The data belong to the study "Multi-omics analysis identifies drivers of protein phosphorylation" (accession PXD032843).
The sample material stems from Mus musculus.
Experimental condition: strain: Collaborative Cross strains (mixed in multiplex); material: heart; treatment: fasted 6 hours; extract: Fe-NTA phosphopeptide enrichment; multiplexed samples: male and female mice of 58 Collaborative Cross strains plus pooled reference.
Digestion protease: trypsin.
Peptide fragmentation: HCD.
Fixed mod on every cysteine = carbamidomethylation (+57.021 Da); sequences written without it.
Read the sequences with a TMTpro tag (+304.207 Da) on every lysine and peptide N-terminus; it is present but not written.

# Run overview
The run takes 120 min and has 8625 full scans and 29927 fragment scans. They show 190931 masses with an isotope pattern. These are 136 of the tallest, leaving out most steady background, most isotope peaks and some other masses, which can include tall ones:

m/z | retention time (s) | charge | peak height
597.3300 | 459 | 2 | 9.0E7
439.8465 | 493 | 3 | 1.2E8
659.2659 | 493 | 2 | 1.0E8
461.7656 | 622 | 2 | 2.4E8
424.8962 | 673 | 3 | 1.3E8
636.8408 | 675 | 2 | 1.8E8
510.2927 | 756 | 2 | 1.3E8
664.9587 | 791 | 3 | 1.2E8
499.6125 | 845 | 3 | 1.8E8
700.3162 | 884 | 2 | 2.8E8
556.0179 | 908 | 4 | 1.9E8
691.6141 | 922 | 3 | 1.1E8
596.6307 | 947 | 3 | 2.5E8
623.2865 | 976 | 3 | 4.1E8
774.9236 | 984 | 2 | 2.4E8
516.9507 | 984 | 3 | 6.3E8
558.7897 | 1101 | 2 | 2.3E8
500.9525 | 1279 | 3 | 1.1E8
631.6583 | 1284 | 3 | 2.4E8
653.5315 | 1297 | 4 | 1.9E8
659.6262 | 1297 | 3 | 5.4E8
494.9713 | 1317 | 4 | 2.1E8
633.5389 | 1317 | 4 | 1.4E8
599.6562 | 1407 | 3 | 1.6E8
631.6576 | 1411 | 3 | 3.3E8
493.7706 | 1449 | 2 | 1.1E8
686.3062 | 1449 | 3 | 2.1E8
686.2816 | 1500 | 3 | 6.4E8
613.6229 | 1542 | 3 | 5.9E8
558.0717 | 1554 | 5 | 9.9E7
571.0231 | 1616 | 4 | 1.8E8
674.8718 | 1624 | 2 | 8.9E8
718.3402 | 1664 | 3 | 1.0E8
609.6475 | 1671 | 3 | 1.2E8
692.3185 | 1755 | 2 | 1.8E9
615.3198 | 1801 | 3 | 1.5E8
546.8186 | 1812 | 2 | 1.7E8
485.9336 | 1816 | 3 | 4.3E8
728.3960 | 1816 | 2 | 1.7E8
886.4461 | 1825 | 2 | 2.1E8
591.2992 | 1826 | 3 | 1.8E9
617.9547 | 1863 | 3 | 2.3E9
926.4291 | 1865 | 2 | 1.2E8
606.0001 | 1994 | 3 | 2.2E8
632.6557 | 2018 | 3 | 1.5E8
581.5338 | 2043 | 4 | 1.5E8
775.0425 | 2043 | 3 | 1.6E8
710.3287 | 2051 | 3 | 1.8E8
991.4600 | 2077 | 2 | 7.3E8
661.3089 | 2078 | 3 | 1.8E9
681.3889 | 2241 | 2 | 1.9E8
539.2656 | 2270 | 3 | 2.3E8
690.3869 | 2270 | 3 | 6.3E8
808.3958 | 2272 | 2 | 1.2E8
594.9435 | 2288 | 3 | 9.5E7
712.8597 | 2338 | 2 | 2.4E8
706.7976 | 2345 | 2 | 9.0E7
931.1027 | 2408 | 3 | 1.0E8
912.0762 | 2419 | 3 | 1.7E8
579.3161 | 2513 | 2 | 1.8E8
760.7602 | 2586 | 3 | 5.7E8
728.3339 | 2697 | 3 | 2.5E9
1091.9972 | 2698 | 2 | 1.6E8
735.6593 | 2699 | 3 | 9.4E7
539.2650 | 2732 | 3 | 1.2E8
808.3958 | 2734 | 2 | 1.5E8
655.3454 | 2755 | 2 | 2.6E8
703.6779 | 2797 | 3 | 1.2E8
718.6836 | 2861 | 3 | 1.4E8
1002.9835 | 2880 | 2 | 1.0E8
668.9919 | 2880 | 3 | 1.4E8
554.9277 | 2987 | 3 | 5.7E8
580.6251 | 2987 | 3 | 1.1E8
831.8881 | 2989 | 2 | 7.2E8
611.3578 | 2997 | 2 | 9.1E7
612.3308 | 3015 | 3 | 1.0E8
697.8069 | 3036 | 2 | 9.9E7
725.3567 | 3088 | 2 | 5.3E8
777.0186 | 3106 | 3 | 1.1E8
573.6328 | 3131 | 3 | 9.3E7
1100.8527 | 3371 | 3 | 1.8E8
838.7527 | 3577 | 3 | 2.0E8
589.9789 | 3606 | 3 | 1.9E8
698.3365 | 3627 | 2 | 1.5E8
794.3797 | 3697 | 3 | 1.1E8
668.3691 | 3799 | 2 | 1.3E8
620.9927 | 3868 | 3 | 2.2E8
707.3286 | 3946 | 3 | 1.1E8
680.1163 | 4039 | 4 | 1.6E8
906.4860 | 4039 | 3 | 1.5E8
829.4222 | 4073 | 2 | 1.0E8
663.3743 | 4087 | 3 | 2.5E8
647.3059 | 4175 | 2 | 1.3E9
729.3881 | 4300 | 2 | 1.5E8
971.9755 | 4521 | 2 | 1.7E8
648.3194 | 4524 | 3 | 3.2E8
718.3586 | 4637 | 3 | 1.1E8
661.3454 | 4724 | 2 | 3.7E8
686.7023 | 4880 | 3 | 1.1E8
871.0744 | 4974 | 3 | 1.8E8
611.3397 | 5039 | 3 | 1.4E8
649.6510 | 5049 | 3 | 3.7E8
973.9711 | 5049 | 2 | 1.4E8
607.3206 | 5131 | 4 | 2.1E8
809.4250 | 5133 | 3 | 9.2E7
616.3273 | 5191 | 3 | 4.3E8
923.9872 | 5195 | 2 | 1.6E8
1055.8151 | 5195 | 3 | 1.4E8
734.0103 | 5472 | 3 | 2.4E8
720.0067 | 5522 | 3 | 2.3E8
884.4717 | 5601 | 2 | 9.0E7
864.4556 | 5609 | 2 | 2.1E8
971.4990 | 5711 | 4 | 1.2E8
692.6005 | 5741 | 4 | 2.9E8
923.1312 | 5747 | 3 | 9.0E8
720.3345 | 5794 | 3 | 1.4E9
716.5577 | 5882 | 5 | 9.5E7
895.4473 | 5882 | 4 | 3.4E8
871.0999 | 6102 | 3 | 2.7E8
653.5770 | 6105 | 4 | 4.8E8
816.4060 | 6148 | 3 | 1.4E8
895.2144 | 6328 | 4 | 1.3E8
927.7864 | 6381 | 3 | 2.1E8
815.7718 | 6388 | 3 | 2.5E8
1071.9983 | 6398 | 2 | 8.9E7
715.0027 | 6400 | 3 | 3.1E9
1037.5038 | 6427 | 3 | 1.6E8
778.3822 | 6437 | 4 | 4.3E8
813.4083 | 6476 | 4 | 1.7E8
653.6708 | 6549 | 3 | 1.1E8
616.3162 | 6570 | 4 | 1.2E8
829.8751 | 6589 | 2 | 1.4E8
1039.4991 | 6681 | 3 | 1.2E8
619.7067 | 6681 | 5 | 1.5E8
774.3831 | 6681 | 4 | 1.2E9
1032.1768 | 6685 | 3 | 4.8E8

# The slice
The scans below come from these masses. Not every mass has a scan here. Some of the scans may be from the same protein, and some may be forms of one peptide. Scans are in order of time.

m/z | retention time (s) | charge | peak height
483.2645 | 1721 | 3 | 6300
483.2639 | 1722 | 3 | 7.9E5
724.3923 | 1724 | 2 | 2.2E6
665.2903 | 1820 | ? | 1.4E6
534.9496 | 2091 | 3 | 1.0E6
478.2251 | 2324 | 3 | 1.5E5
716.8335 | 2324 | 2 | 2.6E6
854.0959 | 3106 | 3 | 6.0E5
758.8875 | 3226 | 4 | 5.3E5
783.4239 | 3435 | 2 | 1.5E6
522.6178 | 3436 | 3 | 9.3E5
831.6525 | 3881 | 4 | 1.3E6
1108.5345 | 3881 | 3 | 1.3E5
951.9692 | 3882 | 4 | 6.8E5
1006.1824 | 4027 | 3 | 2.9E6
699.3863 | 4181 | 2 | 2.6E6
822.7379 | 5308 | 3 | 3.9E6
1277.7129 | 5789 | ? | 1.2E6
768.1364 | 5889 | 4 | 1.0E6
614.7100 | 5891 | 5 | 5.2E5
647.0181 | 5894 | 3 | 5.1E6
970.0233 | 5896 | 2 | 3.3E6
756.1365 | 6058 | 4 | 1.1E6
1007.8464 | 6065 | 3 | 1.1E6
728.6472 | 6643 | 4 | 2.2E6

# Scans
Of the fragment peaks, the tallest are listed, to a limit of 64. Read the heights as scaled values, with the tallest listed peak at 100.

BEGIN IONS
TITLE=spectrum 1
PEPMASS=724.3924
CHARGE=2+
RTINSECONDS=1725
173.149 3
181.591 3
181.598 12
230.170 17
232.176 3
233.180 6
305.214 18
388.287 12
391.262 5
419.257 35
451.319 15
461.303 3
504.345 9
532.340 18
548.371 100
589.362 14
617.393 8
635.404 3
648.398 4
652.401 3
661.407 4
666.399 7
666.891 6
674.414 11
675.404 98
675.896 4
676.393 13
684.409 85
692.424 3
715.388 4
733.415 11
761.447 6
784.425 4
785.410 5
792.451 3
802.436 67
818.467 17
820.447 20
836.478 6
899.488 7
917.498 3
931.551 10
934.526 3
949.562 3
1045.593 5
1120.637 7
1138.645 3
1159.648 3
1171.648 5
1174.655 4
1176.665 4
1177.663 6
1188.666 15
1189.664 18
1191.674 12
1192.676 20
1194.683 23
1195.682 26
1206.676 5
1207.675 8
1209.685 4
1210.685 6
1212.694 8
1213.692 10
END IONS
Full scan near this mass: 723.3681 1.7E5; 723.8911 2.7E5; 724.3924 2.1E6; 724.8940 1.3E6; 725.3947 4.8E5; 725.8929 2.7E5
Assigned peaks: y1 +K (451.319); y2 +P (548.371); b1 +N (419.257); b2 +L (532.340); b3 +G (589.362); b4 +S (676.393); b5 +G (733.415); y3-98 (617.393); y4-98 (674.414); y5-98 (761.447); y6-98 (818.467); y7-98 (931.551); b6-98 (802.436); b7-98 (899.488); a1 (391.262); a2 (504.345); a4 (648.398); prec-98^2+ (675.404); prec-18^2+ (715.388); tag ion (305.214)
Candidate sequences:
1. NLGSGS[Phospho]PK | 90%

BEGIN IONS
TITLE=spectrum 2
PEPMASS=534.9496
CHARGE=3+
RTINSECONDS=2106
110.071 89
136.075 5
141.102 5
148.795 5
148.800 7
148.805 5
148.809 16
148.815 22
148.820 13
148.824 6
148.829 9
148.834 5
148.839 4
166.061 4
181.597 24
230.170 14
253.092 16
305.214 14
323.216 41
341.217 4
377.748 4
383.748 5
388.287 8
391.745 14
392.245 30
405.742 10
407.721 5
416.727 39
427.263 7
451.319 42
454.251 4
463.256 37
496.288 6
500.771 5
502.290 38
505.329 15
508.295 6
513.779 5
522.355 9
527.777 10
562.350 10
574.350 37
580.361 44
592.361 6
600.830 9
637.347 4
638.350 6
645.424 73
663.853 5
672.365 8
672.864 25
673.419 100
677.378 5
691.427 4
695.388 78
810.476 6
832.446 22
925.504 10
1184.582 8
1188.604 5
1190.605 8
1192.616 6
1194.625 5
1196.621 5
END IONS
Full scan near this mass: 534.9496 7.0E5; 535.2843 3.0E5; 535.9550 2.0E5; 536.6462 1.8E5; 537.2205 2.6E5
Assigned peaks: y1 +K (451.319); y2 +E (580.361); y3 +D (695.388); y4 +H (832.446); y4^2+ (416.727); b1 +S (392.245); b2 +I (505.329); y2-18 (562.350); y3-18 (677.378); y4-18^2+ (407.721); y6-98^2+ (500.771); b3-98 (574.350); b4-98 (673.419); b5-98 (810.476); b5-98^2+ (405.742); b6-98 (925.504); b6-98^2+ (463.256); b7-98^2+ (527.777); prec-98^3+ (502.290); internal HD (253.092); imm. H (110.071); tag ion (305.214)
Candidate sequences:
1. SIS[Phospho]VHDEK | 99%
Source protein: Cardiomyopathy-associated protein 5 (Cmya5, Q70KF4)

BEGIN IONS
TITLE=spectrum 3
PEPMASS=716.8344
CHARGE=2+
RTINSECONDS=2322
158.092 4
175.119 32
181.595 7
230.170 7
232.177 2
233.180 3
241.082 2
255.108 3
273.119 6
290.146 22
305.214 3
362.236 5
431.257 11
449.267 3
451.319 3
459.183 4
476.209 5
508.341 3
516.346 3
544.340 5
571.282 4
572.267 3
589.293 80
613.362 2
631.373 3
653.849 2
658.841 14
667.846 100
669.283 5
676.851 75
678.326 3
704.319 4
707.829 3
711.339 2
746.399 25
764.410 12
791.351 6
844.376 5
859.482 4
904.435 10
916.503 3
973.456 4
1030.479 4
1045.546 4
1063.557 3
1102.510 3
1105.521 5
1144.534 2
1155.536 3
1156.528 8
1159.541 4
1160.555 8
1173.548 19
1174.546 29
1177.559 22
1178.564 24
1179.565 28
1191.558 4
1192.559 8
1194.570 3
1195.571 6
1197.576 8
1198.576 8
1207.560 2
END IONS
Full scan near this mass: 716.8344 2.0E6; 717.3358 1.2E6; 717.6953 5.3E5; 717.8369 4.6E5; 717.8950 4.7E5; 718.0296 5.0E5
Assigned peaks: y1 +R (175.119); y2 +D (290.146); y4 +GE (476.209); y5 +L (589.293); y6 +D (704.319); y7 +S (791.351); y8 +L (904.435); b1 +G (362.236); b5 (844.376); y1-17 (158.092); y2-17 (273.119); y4-17 (459.183); y5-18 (571.282); y5-17 (572.267); y9-98 (973.456); b2-98 (431.257); b3-98 (544.340); b4-98 (631.373); b4-18 (711.339); b5-98 (746.399); b6-98 (859.482); b7-98 (916.503); b8-98 (1045.546); prec-98^2+ (667.846); prec-18^2+ (707.829); tag ion (305.214)
Candidate sequences:
1. GS[Phospho]LSDLGEDR | 99%
Source protein: Cardiomyopathy-associated protein 5 (Cmya5, Q70KF4)

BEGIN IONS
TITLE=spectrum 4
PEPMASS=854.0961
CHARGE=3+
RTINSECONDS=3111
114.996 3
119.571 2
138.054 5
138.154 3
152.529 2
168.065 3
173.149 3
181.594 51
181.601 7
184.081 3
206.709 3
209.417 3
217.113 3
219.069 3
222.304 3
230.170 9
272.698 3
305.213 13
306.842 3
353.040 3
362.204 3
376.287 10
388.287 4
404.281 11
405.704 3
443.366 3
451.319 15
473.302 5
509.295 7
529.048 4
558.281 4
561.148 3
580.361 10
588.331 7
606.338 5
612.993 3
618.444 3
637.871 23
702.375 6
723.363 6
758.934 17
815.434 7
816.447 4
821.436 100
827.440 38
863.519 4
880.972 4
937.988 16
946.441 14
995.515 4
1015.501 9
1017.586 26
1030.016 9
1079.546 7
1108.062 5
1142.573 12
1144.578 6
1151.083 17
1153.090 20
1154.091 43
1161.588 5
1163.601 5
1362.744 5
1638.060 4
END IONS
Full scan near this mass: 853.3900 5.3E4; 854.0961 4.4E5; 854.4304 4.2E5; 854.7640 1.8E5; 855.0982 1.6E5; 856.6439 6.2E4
Assigned peaks: y1 +K (451.319); y2 +E (580.361); y5 +PSV (863.519); y7 +PG (1017.586); y7^2+ (509.295); y9^2+ +TR (637.871); y11^2+ +LE (758.934); y12^2+ +D (816.447); y13^2+ +E (880.972); y14^2+ +N (937.988); b1 +V (404.281); y16-98^2+ (1030.016); b2-98 (473.302); b3-98 (588.331); b4-98 (702.375); b6-98 (946.441); b10-98^2+ (723.363); a1 (376.287); prec-98^3+ (821.436); tag ion (305.213)
Candidate sequences:
1. VS[Phospho]DNEDLETRPGPSVEK | 99%
Source protein: Cardiomyopathy-associated protein 5 (Cmya5, Q70KF4)

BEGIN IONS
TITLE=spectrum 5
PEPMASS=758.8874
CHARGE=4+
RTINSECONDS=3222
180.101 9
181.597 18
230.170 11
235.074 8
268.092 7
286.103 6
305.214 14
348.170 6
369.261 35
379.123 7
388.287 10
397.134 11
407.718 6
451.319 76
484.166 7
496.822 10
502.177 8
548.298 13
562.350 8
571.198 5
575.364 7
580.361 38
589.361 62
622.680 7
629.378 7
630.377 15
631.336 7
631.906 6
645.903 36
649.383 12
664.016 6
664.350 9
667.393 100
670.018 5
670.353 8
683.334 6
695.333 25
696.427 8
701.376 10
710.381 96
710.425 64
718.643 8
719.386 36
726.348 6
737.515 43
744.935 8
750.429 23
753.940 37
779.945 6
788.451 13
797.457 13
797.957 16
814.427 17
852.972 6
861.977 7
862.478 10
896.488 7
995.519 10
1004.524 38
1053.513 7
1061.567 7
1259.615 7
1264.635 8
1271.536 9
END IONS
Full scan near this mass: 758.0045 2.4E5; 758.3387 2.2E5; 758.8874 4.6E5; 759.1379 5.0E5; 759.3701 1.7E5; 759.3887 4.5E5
Assigned peaks: y1 +K (451.319); y2 +E (580.361); y3 +S (667.393); y4 +M[Oxidation] (814.427); y4^2+ (407.718); b1 +K (737.515); b1^2+ (369.261); b4^2+ +PGT (496.822); b6^2+ +GQ (589.361); b7^2+ +L (645.903); b8^2+ +E (710.425); b9^2+ +S (753.940); b10^2+ +S (797.457); b11^2+ +E (861.977); b14^2+ +S[Phospho]TD (1053.513); y2-18 (562.350); y3-18 (649.383); y4-64 (750.429); b9-18^2+ (744.935); b10-18^2+ (788.451); b11-18^2+ (852.972); b12-98^2+ (896.488); b14-98^2+ (1004.524); internal M[Oxidation]S (235.074); tag ion (305.214); b10^2+ M+1 (797.957); b11^2+ M+1 (862.478)
Candidate sequences:
1. KPGTGQLESSES[Phospho]TDLM[Oxidation]SEK | 50%
2. KPGTGQLES[Phospho]SESTDLM[Oxidation]SEK | 20%
3. KPGTGQLESS[Phospho]ESTDLM[Oxidation]SEK | 15%
4. KPGTGQLESSEST[Phospho]DLM[Oxidation]SEK | 10%
Localization is not certain.
Source protein: Cardiomyopathy-associated protein 5 (Cmya5, Q70KF4)

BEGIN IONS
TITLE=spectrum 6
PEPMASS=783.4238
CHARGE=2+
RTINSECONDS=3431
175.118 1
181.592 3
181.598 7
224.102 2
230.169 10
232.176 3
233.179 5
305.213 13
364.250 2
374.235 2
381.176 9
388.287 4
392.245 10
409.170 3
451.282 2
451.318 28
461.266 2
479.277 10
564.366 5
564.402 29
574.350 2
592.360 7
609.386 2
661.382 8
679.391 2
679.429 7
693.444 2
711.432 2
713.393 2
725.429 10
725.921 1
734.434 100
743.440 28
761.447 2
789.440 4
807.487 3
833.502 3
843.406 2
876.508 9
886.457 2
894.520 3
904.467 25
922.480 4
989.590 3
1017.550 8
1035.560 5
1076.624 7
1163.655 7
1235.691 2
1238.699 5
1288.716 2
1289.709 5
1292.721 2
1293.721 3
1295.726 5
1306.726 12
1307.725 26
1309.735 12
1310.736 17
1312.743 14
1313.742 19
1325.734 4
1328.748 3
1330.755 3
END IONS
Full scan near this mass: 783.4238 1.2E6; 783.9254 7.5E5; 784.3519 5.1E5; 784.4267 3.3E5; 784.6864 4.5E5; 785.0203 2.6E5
Assigned peaks: y1 +K (451.318); y2 +L (564.402); y3 +D (679.429); y4 +Q (807.487); b1 +S (392.245); b2 +S (479.277); b3 +I (592.360); y5-98 (876.508); y6-98 (989.590); y7-98 (1076.624); b2-18 (461.266); b3-18 (574.350); b4-98 (661.382); b5-98 (789.440); b6-98 (904.467); b7-98 (1017.550); a1 (364.250); a2 (451.282); a3 (564.366); prec-98^2+ (734.434); tag ion (305.213)
Candidate sequences:
1. SSIS[Phospho]QDLK | 99%
Source protein: Cardiomyopathy-associated protein 5 (Cmya5, Q70KF4)

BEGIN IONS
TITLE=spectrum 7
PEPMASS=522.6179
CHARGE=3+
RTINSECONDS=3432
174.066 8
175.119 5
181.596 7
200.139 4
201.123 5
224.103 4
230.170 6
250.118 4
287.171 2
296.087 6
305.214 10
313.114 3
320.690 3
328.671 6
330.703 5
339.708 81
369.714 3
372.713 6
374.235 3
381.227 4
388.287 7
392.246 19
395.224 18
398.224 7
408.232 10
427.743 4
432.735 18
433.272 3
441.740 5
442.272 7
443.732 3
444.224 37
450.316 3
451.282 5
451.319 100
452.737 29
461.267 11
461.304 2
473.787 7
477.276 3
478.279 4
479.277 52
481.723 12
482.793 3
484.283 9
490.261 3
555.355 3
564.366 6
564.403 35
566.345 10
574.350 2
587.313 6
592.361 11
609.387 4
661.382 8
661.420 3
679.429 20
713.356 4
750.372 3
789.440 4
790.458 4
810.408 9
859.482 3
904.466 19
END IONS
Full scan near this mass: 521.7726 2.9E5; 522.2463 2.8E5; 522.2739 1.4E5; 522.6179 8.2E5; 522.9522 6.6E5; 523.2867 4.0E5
Same neutral mass as scan 6, at another charge and at about the same time. Shared peaks include scan 6's b1, b2, b3, y1, y2 and y3.
Assigned peaks: y1 +K (451.319); y2 +L (564.403); y3 +D (679.429); b1 +S (392.246); b2 +S (479.277); b3 +I (592.361); y3-18 (661.420); y4-17 (790.458); b2-18 (461.267); b3-18 (574.350); b4-98 (661.382); b5-98 (789.440); b6-98 (904.466); a2 (451.282); a3 (564.366); internal SI (201.123); tag ion (305.214)
Candidate sequences:
1. SSIS[Phospho]QDLK | 99%
Source protein: Cardiomyopathy-associated protein 5 (Cmya5, Q70KF4)

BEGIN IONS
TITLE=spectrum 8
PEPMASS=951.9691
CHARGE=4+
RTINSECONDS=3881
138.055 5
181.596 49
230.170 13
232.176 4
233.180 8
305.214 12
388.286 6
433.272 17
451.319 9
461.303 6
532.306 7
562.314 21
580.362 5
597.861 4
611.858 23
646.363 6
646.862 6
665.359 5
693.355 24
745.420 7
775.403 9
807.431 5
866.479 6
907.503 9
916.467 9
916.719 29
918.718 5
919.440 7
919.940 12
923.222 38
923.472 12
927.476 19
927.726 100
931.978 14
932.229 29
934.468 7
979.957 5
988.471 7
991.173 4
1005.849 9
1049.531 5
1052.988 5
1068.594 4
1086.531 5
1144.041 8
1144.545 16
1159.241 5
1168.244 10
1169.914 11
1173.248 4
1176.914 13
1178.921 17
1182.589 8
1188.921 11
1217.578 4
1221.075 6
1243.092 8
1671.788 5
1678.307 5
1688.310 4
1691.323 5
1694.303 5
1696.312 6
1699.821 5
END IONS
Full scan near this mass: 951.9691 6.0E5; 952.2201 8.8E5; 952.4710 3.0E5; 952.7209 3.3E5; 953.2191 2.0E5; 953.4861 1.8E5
Assigned peaks: y1 +K (451.319); y2 +E (580.362); y5 +PTE (907.503); y6^2+ +R (532.306); y8^2+ +VE (646.363); y10^2+ +EE (775.403); y12^2+ +CE (919.940); y13^2+ +H (988.471); y14^2+ +E (1052.988); b1 +Q (433.272); b2 +E (562.314); b3 +M (693.355); b5^2+ +PK (611.858); y13-17^2+ (979.957); y16-98^2+ (1144.041); y18-98^2+ (1243.092); b8-98^2+ (745.420); b10-98^2+ (866.479); a3 (665.359); prec-98^4+ (927.476); tag ion (305.214); y8^2+ M+1 (646.862); y16-98^2+ M+1 (1144.545)
Candidate sequences:
1. QEMPKPTS[Phospho]LEHCEEEVERPTEEK | 85%
2. QEMPKPT[Phospho]SLEHCEEEVERPTEEK | 10%
Localization is not certain.
Source protein: Cardiomyopathy-associated protein 5 (Cmya5, Q70KF4)

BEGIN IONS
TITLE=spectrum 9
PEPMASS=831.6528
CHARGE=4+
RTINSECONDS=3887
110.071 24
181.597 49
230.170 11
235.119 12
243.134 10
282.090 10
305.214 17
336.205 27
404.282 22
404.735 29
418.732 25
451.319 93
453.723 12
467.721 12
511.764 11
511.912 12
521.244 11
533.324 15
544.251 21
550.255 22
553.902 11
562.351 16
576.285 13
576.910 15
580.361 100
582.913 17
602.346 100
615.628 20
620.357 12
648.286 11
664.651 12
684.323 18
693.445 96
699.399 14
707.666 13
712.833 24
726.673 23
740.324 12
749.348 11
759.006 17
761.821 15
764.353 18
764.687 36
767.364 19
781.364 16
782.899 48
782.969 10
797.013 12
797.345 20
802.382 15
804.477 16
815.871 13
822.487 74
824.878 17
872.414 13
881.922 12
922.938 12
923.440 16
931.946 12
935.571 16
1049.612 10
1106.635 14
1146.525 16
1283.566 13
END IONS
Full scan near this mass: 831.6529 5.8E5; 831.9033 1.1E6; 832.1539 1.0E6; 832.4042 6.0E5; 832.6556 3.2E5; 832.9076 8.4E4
Assigned peaks: y1 +K (451.319); y2 +E (580.361); y3 +L (693.445); y4 +E (822.487); y5 +L (935.571); y6 +N (1049.612); y7 +G (1106.635); b1 +V (404.282); b2 +E (533.324); b5^2+ +S[Phospho]PH (467.721); b11^2+ (761.821); b12^3+ +H (553.902); b13^3+ +S (582.913); b19^3+ (797.013); y2-18 (562.351); y4-18 (804.477); b3-98 (602.346); b4-98 (699.399); b5-98^2+ (418.732); b7-98^2+ (511.764); b8-98^2+ (576.285); b10-98^2+ (684.323); b11-98^2+ (712.833); b12-98^2+ (781.364); b13-98^2+ (824.878); b15-98^2+ (931.946); internal PH (235.119); internal LE (243.134); imm. H (110.071); tag ion (305.214); b19^3+ M+1 (797.345)
Candidate sequences:
1. VES[Phospho]PHGEETDGHSLTQEGNLELEK | 99%
Source protein: Cardiomyopathy-associated protein 5 (Cmya5, Q70KF4)

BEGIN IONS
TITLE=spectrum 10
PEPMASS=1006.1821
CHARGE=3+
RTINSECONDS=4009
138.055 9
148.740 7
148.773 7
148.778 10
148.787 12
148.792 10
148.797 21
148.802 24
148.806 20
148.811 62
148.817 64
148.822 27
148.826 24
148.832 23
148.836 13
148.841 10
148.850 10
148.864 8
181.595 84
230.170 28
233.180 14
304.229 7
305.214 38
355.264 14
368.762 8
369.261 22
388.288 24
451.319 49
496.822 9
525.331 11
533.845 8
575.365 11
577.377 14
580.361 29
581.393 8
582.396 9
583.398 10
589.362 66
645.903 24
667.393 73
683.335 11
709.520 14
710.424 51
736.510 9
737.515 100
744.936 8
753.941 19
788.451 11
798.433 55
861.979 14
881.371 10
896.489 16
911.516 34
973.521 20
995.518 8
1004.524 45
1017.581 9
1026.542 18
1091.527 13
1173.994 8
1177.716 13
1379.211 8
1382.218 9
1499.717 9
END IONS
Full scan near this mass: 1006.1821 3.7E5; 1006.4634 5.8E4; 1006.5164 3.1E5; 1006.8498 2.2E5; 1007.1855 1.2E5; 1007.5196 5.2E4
Assigned peaks: y1 +K (451.319); y2 +E (580.361); y3 +S (667.393); y4 +M (798.433); y5 +L (911.516); y6 +D (1026.542); b1 +K (737.515); b1^2+ (369.261); b4^2+ +PGT (496.822); b5^2+ +G (525.331); b6 +Q (1177.716); b6^2+ (589.362); b7^2+ +L (645.903); b8^2+ +E (710.424); b9^2+ +S (753.941); b11^2+ +SE (861.979); y11-98 (1499.717); y18-98^2+ (1091.527); b9-18^2+ (744.936); b10-18^2+ (788.451); b12-98^2+ (896.489); b14-98^2+ (1004.524); a1 (709.520); prec-98^3+ (973.521); tag ion (305.214)
Candidate sequences:
1. KPGTGQLESSES[Phospho]TDLMSEK | 70%
2. KPGTGQLESS[Phospho]ESTDLMSEK | 15%
3. KPGTGQLES[Phospho]SESTDLMSEK | 10%
4. KPGTGQLESSEST[Phospho]DLMSEK | 5%
Localization is not certain.
Source protein: Cardiomyopathy-associated protein 5 (Cmya5, Q70KF4)

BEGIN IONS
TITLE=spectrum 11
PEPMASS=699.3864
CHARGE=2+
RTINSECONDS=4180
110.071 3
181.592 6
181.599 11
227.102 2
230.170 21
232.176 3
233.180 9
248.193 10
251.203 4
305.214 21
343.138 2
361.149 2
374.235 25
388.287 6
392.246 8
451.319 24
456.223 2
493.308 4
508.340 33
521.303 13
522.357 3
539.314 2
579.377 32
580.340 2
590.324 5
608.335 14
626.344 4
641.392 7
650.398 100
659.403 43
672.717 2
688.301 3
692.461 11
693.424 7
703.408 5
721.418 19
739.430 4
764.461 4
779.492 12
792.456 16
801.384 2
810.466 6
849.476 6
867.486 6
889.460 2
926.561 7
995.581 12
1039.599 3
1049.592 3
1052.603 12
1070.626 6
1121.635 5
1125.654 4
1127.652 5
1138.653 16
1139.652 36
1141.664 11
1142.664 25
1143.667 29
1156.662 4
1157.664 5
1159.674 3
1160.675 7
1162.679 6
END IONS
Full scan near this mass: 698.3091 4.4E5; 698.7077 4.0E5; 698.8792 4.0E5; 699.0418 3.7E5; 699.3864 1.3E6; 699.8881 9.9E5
Assigned peaks: y1 +K (451.319); y2 +G (508.340); y3 +A (579.377); y4 +L (692.461); y5 +S (779.492); y6 +F (926.561); b2-98 (521.303); b3-98 (608.335); b3-18 (688.301); b4-98 (721.418); b4-18 (801.384); b5-98 (792.456); b6-98 (849.476); prec-98^2+ (650.398); tag ion (305.214)
Candidate sequences:
1. S[Phospho]FSLAGK | 98%
Source protein: Cardiomyopathy-associated protein 5 (Cmya5, Q70KF4)

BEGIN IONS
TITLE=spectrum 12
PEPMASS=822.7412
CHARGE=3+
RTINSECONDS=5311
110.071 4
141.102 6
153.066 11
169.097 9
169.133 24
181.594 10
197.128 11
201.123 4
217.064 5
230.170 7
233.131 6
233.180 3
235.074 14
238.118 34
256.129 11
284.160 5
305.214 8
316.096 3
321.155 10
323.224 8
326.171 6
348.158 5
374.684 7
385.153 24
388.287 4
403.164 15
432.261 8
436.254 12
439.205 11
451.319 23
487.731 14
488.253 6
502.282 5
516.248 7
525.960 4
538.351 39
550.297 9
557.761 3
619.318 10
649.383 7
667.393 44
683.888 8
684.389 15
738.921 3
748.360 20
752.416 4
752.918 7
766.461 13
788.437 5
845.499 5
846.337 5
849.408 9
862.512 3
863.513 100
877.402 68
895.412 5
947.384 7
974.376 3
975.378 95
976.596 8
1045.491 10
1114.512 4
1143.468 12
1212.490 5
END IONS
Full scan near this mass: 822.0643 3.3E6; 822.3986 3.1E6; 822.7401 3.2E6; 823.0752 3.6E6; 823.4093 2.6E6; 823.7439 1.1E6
Assigned peaks: y1 +K (451.319); y2 +S (538.351); y3 +E (667.393); y4 +V (766.461); y5 +P (863.513); y5^2+ (432.261); y6 +L (976.596); b1 +M (436.254); b2 +N (550.297); b4 +S[Phospho]E (846.337); b5 +E (975.378); b7 +PA (1143.468); y3-18 (649.383); y5-18 (845.499); b3-98 (619.318); b4-98 (748.360); b5-98 (877.402); b7-98 (1045.491); b8-18 (1212.490); a5 (947.384); internal PA-28 (141.102); internal PA (169.097); internal PV-28 (169.133); internal PV (197.128); internal SM[Oxidation]-18 (217.064); internal SM[Oxidation] (235.074); internal PAS-18 (238.118); internal PAS (256.129); internal PVE (326.171); internal SM[Oxidation]I (348.158); internal PASM[Oxidation] (403.164); internal PASM[Oxidation]I (516.248); tag ion (305.214)
Candidate sequences:
1. MNS[Phospho]EEPASM[Oxidation]ILPVESK | 99%
Source protein: Cardiomyopathy-associated protein 5 (Cmya5, Q70KF4)

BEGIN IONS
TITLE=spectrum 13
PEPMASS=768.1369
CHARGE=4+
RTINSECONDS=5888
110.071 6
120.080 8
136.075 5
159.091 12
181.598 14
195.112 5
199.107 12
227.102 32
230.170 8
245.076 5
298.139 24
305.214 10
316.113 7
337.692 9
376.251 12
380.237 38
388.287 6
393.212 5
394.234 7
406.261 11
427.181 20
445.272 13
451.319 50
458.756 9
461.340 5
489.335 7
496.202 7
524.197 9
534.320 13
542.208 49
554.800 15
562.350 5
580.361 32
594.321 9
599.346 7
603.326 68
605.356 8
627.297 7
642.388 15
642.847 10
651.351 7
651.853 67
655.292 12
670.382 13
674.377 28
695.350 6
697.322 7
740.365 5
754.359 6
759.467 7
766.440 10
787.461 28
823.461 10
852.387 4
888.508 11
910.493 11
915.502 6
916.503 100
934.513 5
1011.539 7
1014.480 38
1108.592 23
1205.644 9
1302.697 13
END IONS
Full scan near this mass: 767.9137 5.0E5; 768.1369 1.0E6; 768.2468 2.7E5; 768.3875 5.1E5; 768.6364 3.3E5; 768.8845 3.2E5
Assigned peaks: y1 +K (451.319); y2 +E (580.361); y3 +W (766.440); y4 +G (823.461); y5 +S (910.493); y6 +T (1011.539); y7 +P (1108.592); y7^2+ (554.800); y8 +P (1205.644); y8^2+ (603.326); y9 +P (1302.697); y9^2+ (651.853); b1 +T (406.261); b2 +Q (534.320); b3 +A (605.356); b6 +S[Phospho]LE (1014.480); y2-18 (562.350); y8-18^2+ (594.321); y9-18^2+ (642.847); b4-98 (674.377); b5-98 (787.461); b6-98 (916.503); internal PP (195.112); internal PT (199.107); internal EP (227.102); internal ED (245.076); internal PEA (298.139); internal AED (316.113); internal PPPT (393.212); internal EPEA (427.181); internal PEAED (542.208); internal PEAEDL (655.292); imm. W (159.091); tag ion (305.214)
Candidate sequences:
1. TQAS[Phospho]LEPEAEDLVPPPTSGWEK | 99%
Source protein: Cardiomyopathy-associated protein 5 (Cmya5, Q70KF4)

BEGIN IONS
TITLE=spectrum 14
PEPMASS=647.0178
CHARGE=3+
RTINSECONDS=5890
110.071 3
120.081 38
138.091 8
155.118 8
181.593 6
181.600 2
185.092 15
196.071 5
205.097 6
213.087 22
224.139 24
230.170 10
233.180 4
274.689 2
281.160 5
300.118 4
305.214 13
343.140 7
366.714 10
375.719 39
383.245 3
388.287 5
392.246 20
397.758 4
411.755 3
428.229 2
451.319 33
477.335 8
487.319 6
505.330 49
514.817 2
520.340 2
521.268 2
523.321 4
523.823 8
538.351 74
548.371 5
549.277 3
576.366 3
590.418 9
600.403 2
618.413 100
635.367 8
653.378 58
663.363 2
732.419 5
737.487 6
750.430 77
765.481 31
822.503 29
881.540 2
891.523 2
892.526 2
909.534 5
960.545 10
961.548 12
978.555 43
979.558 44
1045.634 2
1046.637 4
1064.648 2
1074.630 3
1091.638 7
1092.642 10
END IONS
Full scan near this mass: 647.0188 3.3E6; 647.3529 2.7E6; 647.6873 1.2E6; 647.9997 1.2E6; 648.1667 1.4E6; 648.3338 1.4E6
Assigned peaks: y1 +K (451.319); y2 +S (538.351); y3 +D (653.378); y4 +P (750.430); y4^2+ (375.719); b1 +S (392.246); b2 +L (505.330); b3 +L (618.413); b4 +F (765.481); b5 +G (822.503); b6 +S (909.534); y2-18 (520.340); y3-18 (635.367); y4-18 (732.419); y4-18^2+ (366.714); b2-18 (487.319); b3-18 (600.403); b6-18 (891.523); b7-98 (978.555); b8-98 (1091.638); a2 (477.335); a3 (590.418); a4 (737.487); a6 (881.540); internal PD-28 (185.092); internal FG (205.097); internal PD (213.087); internal PDS (300.118); imm. F (120.081); tag ion (305.214); b6-18 M+1 (892.526); b7-98 M+1 (979.558); b8-98 M+1 (1092.642)
Candidate sequences:
1. SLLFGSS[Phospho]IPDSK | 90%
2. SLLFGS[Phospho]SIPDSK | 5%
Localization is not certain.
Source protein: Cardiomyopathy-associated protein 5 (Cmya5, Q70KF4)

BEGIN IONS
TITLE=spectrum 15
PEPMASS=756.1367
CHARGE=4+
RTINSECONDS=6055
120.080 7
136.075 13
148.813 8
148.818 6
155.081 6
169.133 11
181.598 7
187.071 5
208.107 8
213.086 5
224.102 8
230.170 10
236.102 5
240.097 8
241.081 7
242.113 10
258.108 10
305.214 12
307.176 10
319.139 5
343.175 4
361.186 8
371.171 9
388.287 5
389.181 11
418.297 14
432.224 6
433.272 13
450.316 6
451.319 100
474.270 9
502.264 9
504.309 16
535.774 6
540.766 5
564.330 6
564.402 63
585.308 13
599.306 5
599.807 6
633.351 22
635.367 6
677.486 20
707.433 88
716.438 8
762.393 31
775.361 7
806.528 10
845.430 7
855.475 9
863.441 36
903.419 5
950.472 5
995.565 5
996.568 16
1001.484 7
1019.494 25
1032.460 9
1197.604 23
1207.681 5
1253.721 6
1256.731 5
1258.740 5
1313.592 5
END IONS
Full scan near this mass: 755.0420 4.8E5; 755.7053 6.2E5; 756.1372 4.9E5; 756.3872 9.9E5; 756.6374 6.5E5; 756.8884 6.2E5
Assigned peaks: y1 +K (451.319); y2 +I (564.402); y3 +L (677.486); y4 +E (806.528); y8 (1207.681); b1 +Q (433.272); b2 +A (504.309); b3 +E (633.351); b4 +E (762.393); b5 +T (863.441); b6 +S (950.472); b9 +S[Phospho]PV (1313.592); b5-18 (845.430); b7-98 (1019.494); internal PG (155.081); internal GE (187.071); internal PGS-18 (224.102); internal EQ-18 (240.097); internal PGS (242.113); internal EQ (258.108); internal PGSF (389.181); internal PGSFL (502.264); imm. F (120.080); tag ion (305.214)
Candidate sequences:
1. QAEETSS[Phospho]PVPGSFLSGEQELIK | 95%
Source protein: Cardiomyopathy-associated protein 5 (Cmya5, Q70KF4)

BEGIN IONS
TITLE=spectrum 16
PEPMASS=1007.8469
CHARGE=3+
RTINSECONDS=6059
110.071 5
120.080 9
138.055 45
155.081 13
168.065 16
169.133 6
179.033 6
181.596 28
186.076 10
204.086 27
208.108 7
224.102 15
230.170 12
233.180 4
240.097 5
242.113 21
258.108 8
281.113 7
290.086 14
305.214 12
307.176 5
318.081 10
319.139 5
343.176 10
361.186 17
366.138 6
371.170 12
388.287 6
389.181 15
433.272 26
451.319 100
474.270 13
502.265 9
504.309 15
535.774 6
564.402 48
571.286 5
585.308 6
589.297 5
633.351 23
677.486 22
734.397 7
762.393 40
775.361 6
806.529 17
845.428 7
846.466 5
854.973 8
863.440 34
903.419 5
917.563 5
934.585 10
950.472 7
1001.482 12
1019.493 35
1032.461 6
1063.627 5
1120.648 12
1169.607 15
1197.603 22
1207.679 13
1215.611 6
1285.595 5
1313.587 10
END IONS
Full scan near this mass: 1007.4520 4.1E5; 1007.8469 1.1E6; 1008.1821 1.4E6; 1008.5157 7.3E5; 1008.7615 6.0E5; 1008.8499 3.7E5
The same neutral mass as scan 15, at another charge and at about the same time. The peaks in common include scan 15's b5, b6, b9, y1, y2, y3, y4 and y8.
Assigned peaks: y1 +K (451.319); y2 +I (564.402); y3 +L (677.486); y4 +E (806.529); y5 +Q (934.585); y6 +E (1063.627); y7 +G (1120.648); y8 +S (1207.679); y13^2+ (854.973); b1 +Q (433.272); b2 +A (504.309); b3 +E (633.351); b4 +E (762.393); b5 +T (863.440); b6 +S (950.472); b9 +S[Phospho]PV (1313.587); y5-17 (917.563); y13-17^2+ (846.466); b5-18 (845.428); b7-98 (1019.493); b9-98 (1215.611); a4 (734.397); a9 (1285.595); internal PG (155.081); internal PGS-18 (224.102); internal EQ-18 (240.097); internal PGS (242.113); internal EQ (258.108); internal PGSF (389.181); internal PGSFL (502.265); internal PGSFLS (589.297); imm. F (120.080); tag ion (305.214)
Candidate sequences:
1. QAEETSS[Phospho]PVPGSFLSGEQELIK | 98%
Source protein: Cardiomyopathy-associated protein 5 (Cmya5, Q70KF4)

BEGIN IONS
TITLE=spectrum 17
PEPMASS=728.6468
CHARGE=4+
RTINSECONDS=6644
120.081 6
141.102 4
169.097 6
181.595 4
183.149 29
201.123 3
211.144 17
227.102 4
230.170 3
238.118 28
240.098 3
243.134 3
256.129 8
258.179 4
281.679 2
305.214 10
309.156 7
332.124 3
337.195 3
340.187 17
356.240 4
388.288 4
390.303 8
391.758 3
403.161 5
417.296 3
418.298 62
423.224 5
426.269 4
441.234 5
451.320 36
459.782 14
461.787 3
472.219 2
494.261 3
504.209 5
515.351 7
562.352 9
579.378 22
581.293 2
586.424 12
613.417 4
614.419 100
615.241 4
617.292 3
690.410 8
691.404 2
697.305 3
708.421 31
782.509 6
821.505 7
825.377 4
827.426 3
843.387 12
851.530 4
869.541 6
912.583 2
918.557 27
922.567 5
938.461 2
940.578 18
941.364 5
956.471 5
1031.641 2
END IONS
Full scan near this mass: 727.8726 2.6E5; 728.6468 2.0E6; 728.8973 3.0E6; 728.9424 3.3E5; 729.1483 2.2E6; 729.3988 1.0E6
Assigned peaks: y1 +K (451.320); y2 +Q (579.378); y3 +E (708.421); y4 +I (821.505); y5 +P (918.557); y5^2+ (459.782); y6 +L (1031.641); b1 +L (418.298); b2 +P (515.351); b3 +V (614.419); b5 +PA (782.509); b6 +S (869.541); b7 +A (940.578); y2-17 (562.352); y2-17^2+ (281.679); y3-18 (690.410); b6-18 (851.530); b7-18 (922.567); a1 (390.303); a3 (586.424); a7 (912.583); internal PA-28 (141.102); internal PA (169.097); internal PL-28 (183.149); internal PL (211.144); internal PAS-18 (238.118); internal LE (243.134); internal PAS (256.129); internal PLE (340.187); internal PLET (441.234); imm. F (120.081); tag ion (305.214)
Candidate sequences:
1. LPVPASAPLETAS[Phospho]FDLPIEQK | 65%
2. LPVPASAPLET[Phospho]ASFDLPIEQK | 30%
Localization is not certain.
Source protein: Cardiomyopathy-associated protein 5 (Cmya5, Q70KF4)

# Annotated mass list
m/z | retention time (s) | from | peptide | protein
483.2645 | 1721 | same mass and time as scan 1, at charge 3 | NLGSGS[Phospho]PK | -
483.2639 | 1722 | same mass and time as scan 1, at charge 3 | NLGSGS[Phospho]PK | -
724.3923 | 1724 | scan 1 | NLGSGS[Phospho]PK | -
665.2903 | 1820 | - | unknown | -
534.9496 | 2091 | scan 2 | SIS[Phospho]VHDEK | Cmya5
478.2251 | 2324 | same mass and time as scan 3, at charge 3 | GS[Phospho]LSDLGEDR | Cmya5
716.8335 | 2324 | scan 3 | GS[Phospho]LSDLGEDR | Cmya5
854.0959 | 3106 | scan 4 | VS[Phospho]DNEDLETRPGPSVEK | Cmya5
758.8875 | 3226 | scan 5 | KPGTGQLESSES[Phospho]TDLM[Oxidation]SEK (site uncertain) | Cmya5
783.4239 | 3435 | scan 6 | SSIS[Phospho]QDLK | Cmya5
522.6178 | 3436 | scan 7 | SSIS[Phospho]QDLK | Cmya5
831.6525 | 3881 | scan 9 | VES[Phospho]PHGEETDGHSLTQEGNLELEK | Cmya5
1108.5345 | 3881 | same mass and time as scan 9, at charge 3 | VES[Phospho]PHGEETDGHSLTQEGNLELEK | Cmya5
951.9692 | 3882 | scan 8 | QEMPKPTS[Phospho]LEHCEEEVERPTEEK (site uncertain) | Cmya5
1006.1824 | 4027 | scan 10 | KPGTGQLESSES[Phospho]TDLMSEK (site uncertain) | Cmya5
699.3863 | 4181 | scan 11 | S[Phospho]FSLAGK | Cmya5
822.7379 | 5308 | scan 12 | MNS[Phospho]EEPASM[Oxidation]ILPVESK | Cmya5
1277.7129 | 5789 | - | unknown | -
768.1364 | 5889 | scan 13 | TQAS[Phospho]LEPEAEDLVPPPTSGWEK | Cmya5
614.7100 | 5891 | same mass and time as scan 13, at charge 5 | TQAS[Phospho]LEPEAEDLVPPPTSGWEK | Cmya5
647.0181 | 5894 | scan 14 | SLLFGSS[Phospho]IPDSK (site uncertain) | Cmya5
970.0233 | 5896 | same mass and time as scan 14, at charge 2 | SLLFGSS[Phospho]IPDSK (site uncertain) | Cmya5
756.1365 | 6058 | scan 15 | QAEETSS[Phospho]PVPGSFLSGEQELIK | Cmya5
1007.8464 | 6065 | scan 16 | QAEETSS[Phospho]PVPGSFLSGEQELIK | Cmya5
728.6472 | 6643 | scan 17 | LPVPASAPLETAS[Phospho]FDLPIEQK (site uncertain) | Cmya5

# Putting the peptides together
- Scans 2, 3, 4, 5, 6, 7, 8, 9, 10, 11, 12, 13, 14, 15, 16 and 17: 13 peptides of Cardiomyopathy-associated protein 5 (Cmya5, Q70KF4). These scans cover residues 1288-1309, 1654-1675, 1743-1763, 1849-1867, 1981-2009, 2053-2060, 2190-2215, 2218-2240, 2247-2253, 2409-2432 and 2664-2671 of its 3739 residues.